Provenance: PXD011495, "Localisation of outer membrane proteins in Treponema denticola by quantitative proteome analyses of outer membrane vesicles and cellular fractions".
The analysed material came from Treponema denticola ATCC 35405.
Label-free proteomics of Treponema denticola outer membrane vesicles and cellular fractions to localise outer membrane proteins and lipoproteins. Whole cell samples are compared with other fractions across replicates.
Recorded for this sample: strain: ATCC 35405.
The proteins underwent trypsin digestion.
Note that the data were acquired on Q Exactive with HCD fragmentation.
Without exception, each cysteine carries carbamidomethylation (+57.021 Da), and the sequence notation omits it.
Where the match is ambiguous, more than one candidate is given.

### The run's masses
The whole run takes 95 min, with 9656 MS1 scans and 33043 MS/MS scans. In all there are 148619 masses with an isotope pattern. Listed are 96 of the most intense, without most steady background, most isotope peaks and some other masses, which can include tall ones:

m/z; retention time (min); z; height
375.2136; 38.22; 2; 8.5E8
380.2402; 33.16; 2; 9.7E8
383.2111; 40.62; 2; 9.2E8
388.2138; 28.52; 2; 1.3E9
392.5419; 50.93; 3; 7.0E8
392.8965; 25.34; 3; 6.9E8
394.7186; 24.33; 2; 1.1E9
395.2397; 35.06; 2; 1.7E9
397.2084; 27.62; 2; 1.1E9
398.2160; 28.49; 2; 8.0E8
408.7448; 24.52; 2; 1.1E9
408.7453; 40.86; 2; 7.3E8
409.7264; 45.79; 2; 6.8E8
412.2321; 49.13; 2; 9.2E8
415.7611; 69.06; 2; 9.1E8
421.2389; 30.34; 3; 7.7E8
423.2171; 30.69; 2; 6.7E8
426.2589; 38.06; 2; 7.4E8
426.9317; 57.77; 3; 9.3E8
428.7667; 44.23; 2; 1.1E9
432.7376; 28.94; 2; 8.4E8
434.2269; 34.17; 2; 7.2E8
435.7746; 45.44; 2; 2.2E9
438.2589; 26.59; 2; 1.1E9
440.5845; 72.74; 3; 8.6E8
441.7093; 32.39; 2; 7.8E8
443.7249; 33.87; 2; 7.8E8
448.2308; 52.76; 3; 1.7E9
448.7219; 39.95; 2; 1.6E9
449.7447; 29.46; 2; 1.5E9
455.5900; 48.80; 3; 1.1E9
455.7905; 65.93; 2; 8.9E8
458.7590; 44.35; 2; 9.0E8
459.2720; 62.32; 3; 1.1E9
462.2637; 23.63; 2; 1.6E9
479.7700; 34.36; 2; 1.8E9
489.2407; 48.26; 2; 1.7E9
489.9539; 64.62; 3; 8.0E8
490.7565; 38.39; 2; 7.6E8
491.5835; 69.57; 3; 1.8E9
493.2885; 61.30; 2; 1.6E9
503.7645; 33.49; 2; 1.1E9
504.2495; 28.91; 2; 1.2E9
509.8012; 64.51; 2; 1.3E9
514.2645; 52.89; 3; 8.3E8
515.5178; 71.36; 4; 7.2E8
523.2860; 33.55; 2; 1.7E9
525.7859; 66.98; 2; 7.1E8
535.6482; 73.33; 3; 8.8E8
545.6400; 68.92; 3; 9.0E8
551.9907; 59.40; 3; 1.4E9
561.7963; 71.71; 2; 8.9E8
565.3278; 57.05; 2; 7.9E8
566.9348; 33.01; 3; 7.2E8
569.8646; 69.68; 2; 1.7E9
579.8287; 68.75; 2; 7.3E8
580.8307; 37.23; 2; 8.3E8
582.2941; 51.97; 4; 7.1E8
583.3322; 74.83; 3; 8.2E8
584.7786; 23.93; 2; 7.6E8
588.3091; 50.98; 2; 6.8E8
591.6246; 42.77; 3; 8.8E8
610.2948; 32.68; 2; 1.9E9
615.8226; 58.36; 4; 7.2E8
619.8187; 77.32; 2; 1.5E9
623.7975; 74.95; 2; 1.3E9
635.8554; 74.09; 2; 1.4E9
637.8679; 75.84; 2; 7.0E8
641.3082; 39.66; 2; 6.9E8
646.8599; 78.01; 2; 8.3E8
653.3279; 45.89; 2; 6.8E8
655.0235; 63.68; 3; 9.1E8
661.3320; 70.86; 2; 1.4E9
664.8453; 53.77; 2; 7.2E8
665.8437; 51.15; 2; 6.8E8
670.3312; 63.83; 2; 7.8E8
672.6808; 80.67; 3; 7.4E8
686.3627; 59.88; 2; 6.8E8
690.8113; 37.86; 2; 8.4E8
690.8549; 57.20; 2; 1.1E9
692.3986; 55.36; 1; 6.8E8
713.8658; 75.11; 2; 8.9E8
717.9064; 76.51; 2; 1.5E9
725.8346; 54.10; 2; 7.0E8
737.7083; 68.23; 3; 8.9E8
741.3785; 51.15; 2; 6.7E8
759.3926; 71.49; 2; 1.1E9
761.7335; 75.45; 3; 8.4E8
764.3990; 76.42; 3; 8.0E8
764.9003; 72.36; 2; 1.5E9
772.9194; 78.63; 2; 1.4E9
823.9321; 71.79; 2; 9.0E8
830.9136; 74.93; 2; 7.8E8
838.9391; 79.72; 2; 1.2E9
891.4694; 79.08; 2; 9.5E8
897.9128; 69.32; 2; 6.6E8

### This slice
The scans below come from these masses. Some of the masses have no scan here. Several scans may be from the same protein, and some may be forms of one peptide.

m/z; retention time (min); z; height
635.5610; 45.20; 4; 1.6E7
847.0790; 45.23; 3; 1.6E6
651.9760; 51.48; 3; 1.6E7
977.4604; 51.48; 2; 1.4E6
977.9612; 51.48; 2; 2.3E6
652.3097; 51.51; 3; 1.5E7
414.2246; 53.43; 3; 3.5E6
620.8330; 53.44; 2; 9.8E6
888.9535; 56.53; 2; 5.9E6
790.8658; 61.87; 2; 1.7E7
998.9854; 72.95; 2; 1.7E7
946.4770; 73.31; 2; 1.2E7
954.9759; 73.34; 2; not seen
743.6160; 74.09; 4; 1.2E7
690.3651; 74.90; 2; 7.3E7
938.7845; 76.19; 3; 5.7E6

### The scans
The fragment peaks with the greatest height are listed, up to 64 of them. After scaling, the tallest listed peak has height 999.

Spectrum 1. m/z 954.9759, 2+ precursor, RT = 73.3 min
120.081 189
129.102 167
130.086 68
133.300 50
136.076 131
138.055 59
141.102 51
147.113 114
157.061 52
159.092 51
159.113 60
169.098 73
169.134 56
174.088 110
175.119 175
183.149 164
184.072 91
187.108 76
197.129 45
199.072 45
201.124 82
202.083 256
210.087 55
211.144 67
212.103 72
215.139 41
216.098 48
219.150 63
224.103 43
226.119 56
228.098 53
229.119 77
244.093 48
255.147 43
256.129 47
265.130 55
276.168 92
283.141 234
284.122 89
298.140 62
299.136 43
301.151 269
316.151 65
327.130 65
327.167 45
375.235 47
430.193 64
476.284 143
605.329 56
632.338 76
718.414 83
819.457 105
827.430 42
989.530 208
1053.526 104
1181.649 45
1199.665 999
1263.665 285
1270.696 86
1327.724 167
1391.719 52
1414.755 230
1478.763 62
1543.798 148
First choice: NSVESGAPISM[+15.9949]TLETVTR selected as M+1 (0.99)
Protein: Uncharacterized protein (TDE_2708, Q73J68)
Matched peaks:
174.088  a2+
175.119  y1+
184.072  b2-H2O+
202.083  b2+
216.098  internal-SGA
226.119  internal-GAP
276.168  y2+
283.141  b3-H2O+
284.122  b3-NH3+
298.140  internal-SVE-H2O
301.151  b3+
316.151  internal-SVE
375.235  y3+
430.193  b4+
476.284  y4+
605.329  y5+
632.338  y11++
718.414  y6+
819.457  y7+
989.530  y9-CH4SO+
1053.526  y9+
1199.665  y11-CH4SO+
1263.665  y11+
1270.696  y12-CH4SO+
1327.724  y13-CH4SO+
1391.719  y13+
1414.755  y14-CH4SO+
1478.763  y14+
1543.798  y15-CH4SO+

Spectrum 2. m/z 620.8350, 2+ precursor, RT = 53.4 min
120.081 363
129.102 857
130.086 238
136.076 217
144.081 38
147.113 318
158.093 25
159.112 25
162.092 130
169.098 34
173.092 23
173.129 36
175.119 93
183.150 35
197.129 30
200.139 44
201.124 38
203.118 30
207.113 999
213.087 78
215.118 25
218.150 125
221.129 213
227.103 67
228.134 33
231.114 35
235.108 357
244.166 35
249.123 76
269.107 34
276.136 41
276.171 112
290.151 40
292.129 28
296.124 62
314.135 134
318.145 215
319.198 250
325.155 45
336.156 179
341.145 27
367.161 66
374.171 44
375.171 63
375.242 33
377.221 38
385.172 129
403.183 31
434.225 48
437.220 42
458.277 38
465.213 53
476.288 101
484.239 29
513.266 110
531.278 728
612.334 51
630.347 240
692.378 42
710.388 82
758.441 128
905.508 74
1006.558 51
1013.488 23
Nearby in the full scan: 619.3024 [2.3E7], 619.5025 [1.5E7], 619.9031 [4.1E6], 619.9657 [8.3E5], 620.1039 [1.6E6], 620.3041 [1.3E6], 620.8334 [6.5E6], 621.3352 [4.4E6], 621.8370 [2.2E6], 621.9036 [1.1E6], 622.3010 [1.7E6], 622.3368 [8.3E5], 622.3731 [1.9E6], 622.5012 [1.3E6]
First choice: SFTFKVPDTAK (0.99)
Protein: Uncharacterized protein (TDE_2708, Q73J68)
Matched peaks:
120.081  imm(F)
129.102  y1-H2O+
130.086  y1-NH3+
147.113  y1+
173.092  internal-TA
197.129  internal-VP
200.139  y2-H2O+
201.124  y2-NH3+
207.113  a2+
213.087  internal-PD
218.150  y2+
221.129  internal-FT-CO
231.114  internal-FT-H2O
235.108  b2+
249.123  internal-FT
276.171  internal-FK
296.124  internal-PDT-H2O
314.135  internal-PDT
318.145  b3-H2O+
319.198  y3+
336.156  b3+
375.242  internal-FKV
377.221  internal-TFK
385.172  internal-PDTA
434.225  y4+
465.213  b4-H2O+
476.288  internal-TFKV
513.266  y5-H2O+
531.278  y5+
612.334  y6-H2O+
630.347  y6+
692.378  b6-H2O+
710.388  b6+
758.441  y7+
905.508  y8+
1006.558  y9+

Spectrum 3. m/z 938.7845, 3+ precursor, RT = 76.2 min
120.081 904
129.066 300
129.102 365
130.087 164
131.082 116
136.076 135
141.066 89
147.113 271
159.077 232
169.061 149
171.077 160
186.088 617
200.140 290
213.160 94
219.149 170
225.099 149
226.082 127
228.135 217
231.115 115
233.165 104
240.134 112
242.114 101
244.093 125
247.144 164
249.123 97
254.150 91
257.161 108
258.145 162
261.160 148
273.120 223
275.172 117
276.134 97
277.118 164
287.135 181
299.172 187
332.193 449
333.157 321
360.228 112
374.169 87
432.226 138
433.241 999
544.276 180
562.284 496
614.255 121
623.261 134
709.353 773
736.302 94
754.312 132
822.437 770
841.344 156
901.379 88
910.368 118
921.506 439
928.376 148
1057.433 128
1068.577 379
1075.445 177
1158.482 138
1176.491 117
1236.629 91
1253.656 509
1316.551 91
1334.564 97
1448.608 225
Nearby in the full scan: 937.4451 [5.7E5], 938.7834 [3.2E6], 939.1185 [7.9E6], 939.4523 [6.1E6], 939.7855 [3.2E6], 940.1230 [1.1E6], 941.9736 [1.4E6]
First choice: GAENSASHSSFTSANIGQFVLFETGQK (0.99)
Protein: Uncharacterized protein (TDE_2708, Q73J68)
Matched peaks:
120.081  imm(F)
129.066  b2+
129.102  y1-H2O+
130.087  y1-NH3+
131.082  internal-SA-CO
141.066  internal-SA-H2O
147.113  y1+
159.077  internal-SA
186.088  internal-AN
200.140  internal-NI-CO
213.160  internal-VL
219.149  internal-FV-CO
225.099  internal-SH
226.082  internal-EN-H2O
228.135  internal-NI
231.115  internal-FT-H2O
233.165  internal-LF-CO
244.093  internal-EN
247.144  internal-FV
249.123  internal-FT
257.161  y2-H2O+
258.145  y2-NH3+
261.160  internal-LF
273.120  internal-NSA
275.172  y2+
276.134  internal-QF
277.118  internal-FE
287.135  internal-TGQ
299.172  internal-ANI
332.193  y3+
333.157  internal-GQF
360.228  internal-FVL
374.169  internal-TSAN
432.226  internal-GQFV
433.241  y4+
544.276  y5-H2O+
562.284  y5+
623.261  b13-H2O++
709.353  y6+
736.302  b8-H2O+
754.312  b8+
822.437  y7+
841.344  b9+
910.368  b10-H2O+
921.506  y8+
928.376  b10+
1057.433  b11-H2O+
1068.577  y9+
1075.445  b11+
1158.482  b12-H2O+
1176.491  b12+
1236.629  y11-NH3+
1253.656  y11+
1316.551  b14-H2O+
1334.564  b14+
1448.608  b15+

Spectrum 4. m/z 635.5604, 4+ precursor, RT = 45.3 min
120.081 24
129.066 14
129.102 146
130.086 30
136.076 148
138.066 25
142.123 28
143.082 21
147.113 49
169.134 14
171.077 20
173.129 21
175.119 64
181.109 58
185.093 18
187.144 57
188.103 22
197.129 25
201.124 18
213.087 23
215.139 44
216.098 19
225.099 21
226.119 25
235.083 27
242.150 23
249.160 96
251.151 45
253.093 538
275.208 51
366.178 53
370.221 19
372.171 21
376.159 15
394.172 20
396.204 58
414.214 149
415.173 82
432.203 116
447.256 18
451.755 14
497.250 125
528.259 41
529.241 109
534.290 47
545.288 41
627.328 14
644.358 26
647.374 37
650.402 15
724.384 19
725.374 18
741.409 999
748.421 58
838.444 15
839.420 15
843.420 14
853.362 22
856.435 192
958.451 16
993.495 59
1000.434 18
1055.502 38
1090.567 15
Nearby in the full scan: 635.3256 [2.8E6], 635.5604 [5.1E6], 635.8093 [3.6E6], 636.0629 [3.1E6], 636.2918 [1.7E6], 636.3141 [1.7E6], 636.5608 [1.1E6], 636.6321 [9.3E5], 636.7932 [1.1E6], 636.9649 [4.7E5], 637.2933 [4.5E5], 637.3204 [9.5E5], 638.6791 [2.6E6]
First choice: ITENKDGTGSSVEMDNLTLSGDKK (0.90)
Protein: Uncharacterized protein (TDE_2708, Q73J68)
Matched peaks:
129.102  y1-H2O+
130.086  y1-NH3+
147.113  y1+
187.144  a2+
197.129  b2-H2O+
215.139  b2+
275.208  y2+
447.256  y4+
534.290  y5+
647.374  y6+
725.374  y13++
748.421  y7+
1090.567  y10+

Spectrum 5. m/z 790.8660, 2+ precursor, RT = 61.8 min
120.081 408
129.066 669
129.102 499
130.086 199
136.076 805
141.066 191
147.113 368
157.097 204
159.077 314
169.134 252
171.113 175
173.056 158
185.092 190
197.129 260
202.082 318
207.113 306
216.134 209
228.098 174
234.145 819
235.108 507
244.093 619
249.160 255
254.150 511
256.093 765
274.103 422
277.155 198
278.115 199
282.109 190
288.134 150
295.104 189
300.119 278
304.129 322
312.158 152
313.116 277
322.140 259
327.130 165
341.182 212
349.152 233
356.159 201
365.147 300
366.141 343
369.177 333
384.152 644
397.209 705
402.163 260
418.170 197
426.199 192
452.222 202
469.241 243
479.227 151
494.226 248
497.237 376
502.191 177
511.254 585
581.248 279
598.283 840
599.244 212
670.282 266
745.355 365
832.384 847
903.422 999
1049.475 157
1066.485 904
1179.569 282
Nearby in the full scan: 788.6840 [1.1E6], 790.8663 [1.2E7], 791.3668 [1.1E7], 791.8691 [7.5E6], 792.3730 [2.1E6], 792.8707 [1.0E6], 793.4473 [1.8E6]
First choice: GADGTLYASFSNYSK (0.99)
Protein: Uncharacterized protein (TDE_2708, Q73J68)
Matched peaks:
120.081  imm(F)
129.066  b2+
129.102  y1-H2O+
130.086  y1-NH3+
136.076  imm(Y)
141.066  internal-GT-H2O
147.113  y1+
159.077  internal-GT
173.056  internal-DG
202.082  internal-SN
207.113  internal-YA-CO
216.134  y2-H2O+
234.145  y2+
235.108  internal-YA
244.093  b3+
249.160  internal-LY-CO
256.093  internal-DGT-H2O
274.103  internal-DGT
277.155  internal-LY
278.115  internal-NY
304.129  internal-YAS-H2O
322.140  internal-YAS
349.152  internal-FSN
365.147  internal-SNY
384.152  b5-H2O+
397.209  y3+
402.163  b5+
494.226  y4-NH3+
497.237  b6-H2O+
511.254  y4+
598.283  y5+
745.355  y6+
832.384  y7+
903.422  y8+
1066.485  y9+
1179.569  y10+

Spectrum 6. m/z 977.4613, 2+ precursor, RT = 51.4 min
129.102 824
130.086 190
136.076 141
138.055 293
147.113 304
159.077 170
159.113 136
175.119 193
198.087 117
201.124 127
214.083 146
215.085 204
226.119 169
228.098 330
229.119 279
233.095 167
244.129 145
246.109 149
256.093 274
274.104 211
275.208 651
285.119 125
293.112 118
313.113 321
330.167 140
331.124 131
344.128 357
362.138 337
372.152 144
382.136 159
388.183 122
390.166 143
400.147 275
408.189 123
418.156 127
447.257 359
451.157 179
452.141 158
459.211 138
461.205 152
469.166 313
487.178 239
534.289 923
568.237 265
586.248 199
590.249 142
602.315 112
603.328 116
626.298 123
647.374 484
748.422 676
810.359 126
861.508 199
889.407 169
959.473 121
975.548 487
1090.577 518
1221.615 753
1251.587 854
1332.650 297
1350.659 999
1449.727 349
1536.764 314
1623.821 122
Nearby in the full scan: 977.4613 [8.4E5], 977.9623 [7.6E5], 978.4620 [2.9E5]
Relative to scan 4, this peptide measures about 585.30 Da lighter. Recurring here: scan 4's y1+, y2+, y4+, y5+, y6+, y7+ and y10+.
First choice: DGTGSSVEMDNLTLSGDKK (0.99)
Protein: Uncharacterized protein (TDE_2708, Q73J68)
Matched peaks:
129.102  y1-H2O+
130.086  y1-NH3+
147.113  y1+
159.077  internal-GT
201.124  internal-LS
229.119  internal-VE
244.129  internal-DK
246.109  a3+
256.093  b3-H2O+
274.104  b3+
275.208  y2+
313.113  b4-H2O+
331.124  b4+
388.183  internal-SGDK
390.166  a5+
400.147  b5-H2O+
418.156  b5+
447.257  y4+
487.178  b6-H2O+
534.289  y5+
586.248  b7-H2O+
647.374  y6+
748.422  y7+
861.508  y8+
975.548  y9+
1090.577  y10+
1221.615  y11+
1332.650  y12-H2O+
1350.659  y12+
1449.727  y13+
1536.764  y14+

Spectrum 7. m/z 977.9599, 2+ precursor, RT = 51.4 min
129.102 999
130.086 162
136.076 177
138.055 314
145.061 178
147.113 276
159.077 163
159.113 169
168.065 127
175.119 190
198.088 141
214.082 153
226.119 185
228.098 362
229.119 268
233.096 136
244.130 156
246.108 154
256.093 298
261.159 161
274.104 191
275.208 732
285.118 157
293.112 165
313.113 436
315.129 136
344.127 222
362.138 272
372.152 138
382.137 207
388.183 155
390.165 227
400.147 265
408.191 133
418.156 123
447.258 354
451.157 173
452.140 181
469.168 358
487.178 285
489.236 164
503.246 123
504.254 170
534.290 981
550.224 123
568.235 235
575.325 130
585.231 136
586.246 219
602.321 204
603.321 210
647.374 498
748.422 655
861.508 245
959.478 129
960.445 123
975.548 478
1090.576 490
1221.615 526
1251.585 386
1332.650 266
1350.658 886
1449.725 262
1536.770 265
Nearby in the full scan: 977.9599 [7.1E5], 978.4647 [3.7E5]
First choice: DGTGSSVEMDNLTLSGDKK selected as M+1 (0.99)
Protein: Uncharacterized protein (TDE_2708, Q73J68)
Matched peaks:
129.102  y1-H2O+
130.086  y1-NH3+
145.061  a2+
147.113  y1+
159.077  internal-GT
229.119  internal-VE
244.130  internal-DK
246.108  a3+
256.093  b3-H2O+
274.104  b3+
275.208  y2+
313.113  b4-H2O+
388.183  internal-SGDK
390.165  a5+
400.147  b5-H2O+
418.156  b5+
447.258  y4+
487.178  b6-H2O+
534.290  y5+
586.246  b7-H2O+
647.374  y6+
748.422  y7+
861.508  y8+
975.548  y9+
1090.576  y10+
1221.615  y11+
1332.650  y12-H2O+
1350.658  y12+
1449.725  y13+
1536.770  y14+

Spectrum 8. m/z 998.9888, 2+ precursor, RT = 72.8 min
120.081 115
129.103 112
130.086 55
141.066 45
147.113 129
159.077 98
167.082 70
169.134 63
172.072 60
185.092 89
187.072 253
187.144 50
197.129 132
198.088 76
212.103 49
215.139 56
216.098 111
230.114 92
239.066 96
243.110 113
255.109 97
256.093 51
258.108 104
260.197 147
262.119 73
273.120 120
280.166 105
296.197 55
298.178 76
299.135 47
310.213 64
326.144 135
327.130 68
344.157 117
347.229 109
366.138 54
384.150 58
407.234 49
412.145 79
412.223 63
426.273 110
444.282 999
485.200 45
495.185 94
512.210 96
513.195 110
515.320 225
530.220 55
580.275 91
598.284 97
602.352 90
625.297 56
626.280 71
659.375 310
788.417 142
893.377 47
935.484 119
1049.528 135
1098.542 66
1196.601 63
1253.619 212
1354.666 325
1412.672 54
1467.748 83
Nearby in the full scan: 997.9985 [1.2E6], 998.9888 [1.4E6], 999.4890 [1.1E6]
First choice: GEAGNTITGFNFEGSAPSLK (0.99)
Protein: Uncharacterized protein (TDE_2708, Q73J68)
Matched peaks:
120.081  imm(F)
129.103  y1-H2O+
130.086  y1-NH3+
147.113  y1+
159.077  a2+
167.082  internal-PS-H2O
172.072  internal-GN
185.092  internal-PS
187.072  b2+
187.144  internal-TI-CO
197.129  internal-TI-H2O
198.088  internal-NT-H2O
215.139  internal-TI
216.098  internal-NT
230.114  a3+
243.110  internal-AGN
255.109  internal-GNT-H2O
258.108  b3+
260.197  y2+
262.119  internal-FN
273.120  internal-GNT
280.166  internal-PSL-H2O
298.178  internal-PSL
344.157  internal-AGNT
347.229  y3+
412.145  b5-NH3+
426.273  y4-H2O+
444.282  y4+
512.210  b6-H2O+
513.195  b6-NH3+
515.320  y5+
530.220  b6+
602.352  y6+
625.297  b7-H2O+
626.280  b7-NH3+
659.375  y7+
788.417  y8+
935.484  y9+
1049.528  y10+
1196.601  y11+
1253.619  y12+
1354.666  y13+
1467.748  y14+

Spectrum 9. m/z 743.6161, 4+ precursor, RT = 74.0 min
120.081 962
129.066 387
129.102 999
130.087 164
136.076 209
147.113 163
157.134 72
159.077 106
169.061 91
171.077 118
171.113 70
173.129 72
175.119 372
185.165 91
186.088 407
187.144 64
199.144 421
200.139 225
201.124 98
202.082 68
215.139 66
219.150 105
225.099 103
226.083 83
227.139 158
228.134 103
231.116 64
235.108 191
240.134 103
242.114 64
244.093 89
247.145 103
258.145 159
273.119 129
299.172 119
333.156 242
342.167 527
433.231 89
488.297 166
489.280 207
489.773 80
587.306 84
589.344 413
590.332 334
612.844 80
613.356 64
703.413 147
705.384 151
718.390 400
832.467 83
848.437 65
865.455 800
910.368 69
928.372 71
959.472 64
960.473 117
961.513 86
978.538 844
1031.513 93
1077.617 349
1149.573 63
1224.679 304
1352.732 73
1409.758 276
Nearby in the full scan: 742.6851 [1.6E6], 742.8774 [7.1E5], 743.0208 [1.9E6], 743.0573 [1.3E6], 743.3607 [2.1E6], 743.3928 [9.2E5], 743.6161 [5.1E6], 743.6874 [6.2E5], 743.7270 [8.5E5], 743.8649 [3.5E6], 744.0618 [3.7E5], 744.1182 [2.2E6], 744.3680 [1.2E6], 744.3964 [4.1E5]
First choice: GAENSASHSSFTSANIGQFVLFETGQKR selected as M+1 (0.90)
Protein: Uncharacterized protein (TDE_2708, Q73J68)
Matched peaks:
120.081  imm(F)
129.066  b2+
159.077  internal-SA
171.113  internal-IG
175.119  y1+
186.088  internal-AN
200.139  internal-NI-CO
202.082  internal-NS
219.150  internal-FV-CO
225.099  internal-SH
226.083  internal-EN-H2O
228.134  internal-NI
235.108  internal-SF
240.134  y6+++
244.093  internal-EN
247.145  internal-FV
273.119  internal-NSA
299.172  internal-ANI
333.156  internal-GQF
433.231  y7++
488.297  y4+
489.773  y8++
589.344  y5+
612.844  y10++
705.384  y12++
718.390  y6+
848.437  y7-NH3+
865.455  y7+
910.368  b10-H2O+
928.372  b10+
961.513  y8-NH3+
978.538  y8+
1077.617  y9+
1224.679  y10+
1352.732  y11+
1409.758  y12+

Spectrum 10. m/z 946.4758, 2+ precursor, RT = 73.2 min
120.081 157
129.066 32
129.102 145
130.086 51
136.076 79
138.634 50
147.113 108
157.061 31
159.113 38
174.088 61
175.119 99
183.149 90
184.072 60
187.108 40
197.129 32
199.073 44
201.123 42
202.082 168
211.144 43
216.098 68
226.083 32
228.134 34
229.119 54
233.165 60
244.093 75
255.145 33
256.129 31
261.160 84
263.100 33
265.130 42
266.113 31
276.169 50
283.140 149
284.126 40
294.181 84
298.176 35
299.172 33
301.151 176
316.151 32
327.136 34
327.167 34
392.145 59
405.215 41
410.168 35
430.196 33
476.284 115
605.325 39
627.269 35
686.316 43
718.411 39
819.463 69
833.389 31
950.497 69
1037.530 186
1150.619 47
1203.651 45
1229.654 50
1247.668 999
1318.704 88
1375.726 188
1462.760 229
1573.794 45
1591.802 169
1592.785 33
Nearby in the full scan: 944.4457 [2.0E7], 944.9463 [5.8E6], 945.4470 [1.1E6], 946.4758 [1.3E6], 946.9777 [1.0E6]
First choice: NSVESGAPISMTLETVTR (0.99)
Protein: Uncharacterized protein (TDE_2708, Q73J68)
Matched peaks:
129.066  internal-GA
159.113  internal-SV-CO
174.088  a2+
175.119  y1+
183.149  internal-PI-CO
184.072  b2-H2O+
187.108  internal-SV
201.123  internal-IS
202.082  b2+
211.144  internal-PI
216.098  internal-SGA
229.119  internal-VE
276.169  y2+
283.140  b3-H2O+
284.126  b3-NH3+
298.176  internal-PIS
301.151  b3+
316.151  internal-SVE
430.196  b4+
476.284  y4+
605.325  y5+
627.269  b7-H2O+
718.411  y6+
819.463  y7+
950.497  y8+
1037.530  y9+
1150.619  y10+
1229.654  y11-H2O+
1247.668  y11+
1318.704  y12+
1375.726  y13+
1462.760  y14+
1573.794  y15-H2O+
1591.802  y15+

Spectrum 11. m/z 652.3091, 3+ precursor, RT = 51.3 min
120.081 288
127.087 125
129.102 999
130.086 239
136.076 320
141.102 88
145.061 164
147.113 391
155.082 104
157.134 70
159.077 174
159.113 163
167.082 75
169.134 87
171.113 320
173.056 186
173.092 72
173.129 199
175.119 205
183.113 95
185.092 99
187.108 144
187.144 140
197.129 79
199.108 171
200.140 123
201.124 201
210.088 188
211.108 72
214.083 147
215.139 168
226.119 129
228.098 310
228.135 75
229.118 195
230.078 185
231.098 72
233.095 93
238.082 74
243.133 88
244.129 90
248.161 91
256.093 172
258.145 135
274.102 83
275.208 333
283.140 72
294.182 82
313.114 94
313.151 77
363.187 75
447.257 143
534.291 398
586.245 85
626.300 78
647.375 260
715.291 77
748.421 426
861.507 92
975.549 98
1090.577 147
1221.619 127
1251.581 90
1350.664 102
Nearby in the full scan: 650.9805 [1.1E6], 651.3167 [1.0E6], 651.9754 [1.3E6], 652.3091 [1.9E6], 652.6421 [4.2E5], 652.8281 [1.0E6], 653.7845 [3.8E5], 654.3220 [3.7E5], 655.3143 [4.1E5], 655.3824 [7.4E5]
First choice: DGTGSSVEMDNLTLSGDKK selected as M+1 (0.99)
Protein: Uncharacterized protein (TDE_2708, Q73J68)
Matched peaks:
129.102  y1-H2O+
130.086  y1-NH3+
145.061  a2+
147.113  y1+
173.056  b2+
187.108  y3-NH3++
256.093  b3-H2O+
258.145  internal-LSG
274.102  b3+
275.208  y2+
313.114  b4-H2O+
447.257  y4+
534.291  y5+
586.245  b7-H2O+
647.375  y6+
715.291  b8-H2O+
748.421  y7+
861.507  y8+
975.549  y9+
1090.577  y10+
1221.619  y11+
1350.664  y12+

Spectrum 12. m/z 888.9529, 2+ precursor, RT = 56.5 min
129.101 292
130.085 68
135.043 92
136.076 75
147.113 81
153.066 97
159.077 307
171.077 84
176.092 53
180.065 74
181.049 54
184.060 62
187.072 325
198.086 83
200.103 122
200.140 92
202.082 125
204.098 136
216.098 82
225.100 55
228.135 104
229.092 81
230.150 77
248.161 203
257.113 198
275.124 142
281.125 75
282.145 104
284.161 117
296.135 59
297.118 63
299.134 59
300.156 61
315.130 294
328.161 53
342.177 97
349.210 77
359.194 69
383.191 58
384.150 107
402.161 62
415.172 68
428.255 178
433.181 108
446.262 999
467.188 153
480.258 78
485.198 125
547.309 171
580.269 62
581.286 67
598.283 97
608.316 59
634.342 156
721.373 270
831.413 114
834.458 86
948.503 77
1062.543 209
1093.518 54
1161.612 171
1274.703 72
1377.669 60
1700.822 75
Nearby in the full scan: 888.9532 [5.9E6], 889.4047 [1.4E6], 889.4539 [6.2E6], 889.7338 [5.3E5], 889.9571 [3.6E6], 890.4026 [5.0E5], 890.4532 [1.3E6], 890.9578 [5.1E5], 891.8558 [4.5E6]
First choice: DAQSTLVNNLSSTPTTK (0.99)
Protein: Uncharacterized protein (TDE_2708, Q73J68)
Matched peaks:
129.101  y1-H2O+
130.085  y1-NH3+
147.113  y1+
159.077  a2+
187.072  b2+
198.086  internal-QS-H2O
200.103  internal-AQ
200.140  internal-NL-CO
216.098  internal-QS
228.135  internal-NL
229.092  internal-NN
230.150  y2-H2O+
248.161  y2+
282.145  internal-TPT-H2O
297.118  b3-H2O+
300.156  internal-TPT
315.130  b3+
328.161  internal-VNN
342.177  internal-NNL
349.210  y3+
384.150  b4-H2O+
402.161  b4+
428.255  y4-H2O+
446.262  y4+
485.198  b5-H2O+
547.309  y5+
598.283  b6-H2O+
634.342  y6+
721.373  y7+
834.458  y8+
948.503  y9+
1062.543  y10+
1161.612  y11+
1274.703  y12+

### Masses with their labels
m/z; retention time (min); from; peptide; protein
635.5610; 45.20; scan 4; ITENKDGTGSSVEMDNLTLSGDKK; Uncharacterized protein (Q73J68)
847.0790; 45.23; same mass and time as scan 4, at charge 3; ITENKDGTGSSVEMDNLTLSGDKK; Uncharacterized protein (Q73J68)
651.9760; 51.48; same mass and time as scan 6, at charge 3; DGTGSSVEMDNLTLSGDKK; Uncharacterized protein (Q73J68)
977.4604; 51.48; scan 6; DGTGSSVEMDNLTLSGDKK; Uncharacterized protein (Q73J68)
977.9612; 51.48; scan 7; DGTGSSVEMDNLTLSGDKK selected as M+1; Uncharacterized protein (Q73J68)
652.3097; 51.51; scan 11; DGTGSSVEMDNLTLSGDKK selected as M+1; Uncharacterized protein (Q73J68)
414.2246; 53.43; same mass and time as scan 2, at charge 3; SFTFKVPDTAK; Uncharacterized protein (Q73J68)
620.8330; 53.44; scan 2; SFTFKVPDTAK; Uncharacterized protein (Q73J68)
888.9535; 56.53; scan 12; DAQSTLVNNLSSTPTTK; Uncharacterized protein (Q73J68)
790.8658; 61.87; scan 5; GADGTLYASFSNYSK; Uncharacterized protein (Q73J68)
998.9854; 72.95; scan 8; GEAGNTITGFNFEGSAPSLK; Uncharacterized protein (Q73J68)
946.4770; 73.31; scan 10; NSVESGAPISMTLETVTR; Uncharacterized protein (Q73J68)
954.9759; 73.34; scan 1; NSVESGAPISM[+15.9949]TLETVTR selected as M+1; Uncharacterized protein (Q73J68)
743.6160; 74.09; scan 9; GAENSASHSSFTSANIGQFVLFETGQKR selected as M+1; Uncharacterized protein (Q73J68)
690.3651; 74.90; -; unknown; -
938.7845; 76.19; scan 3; GAENSASHSSFTSANIGQFVLFETGQK; Uncharacterized protein (Q73J68)

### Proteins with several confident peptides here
- Scans 1, 2, 3, 4, 5, 6, 7, 8, 9, 10, 11 and 12: 9 peptides of Uncharacterized protein (TDE_2708, Q73J68). These scans cover residues 1438-1483, 1553-1607, 1674-1688 and 1777-1793 of its 2120 residues.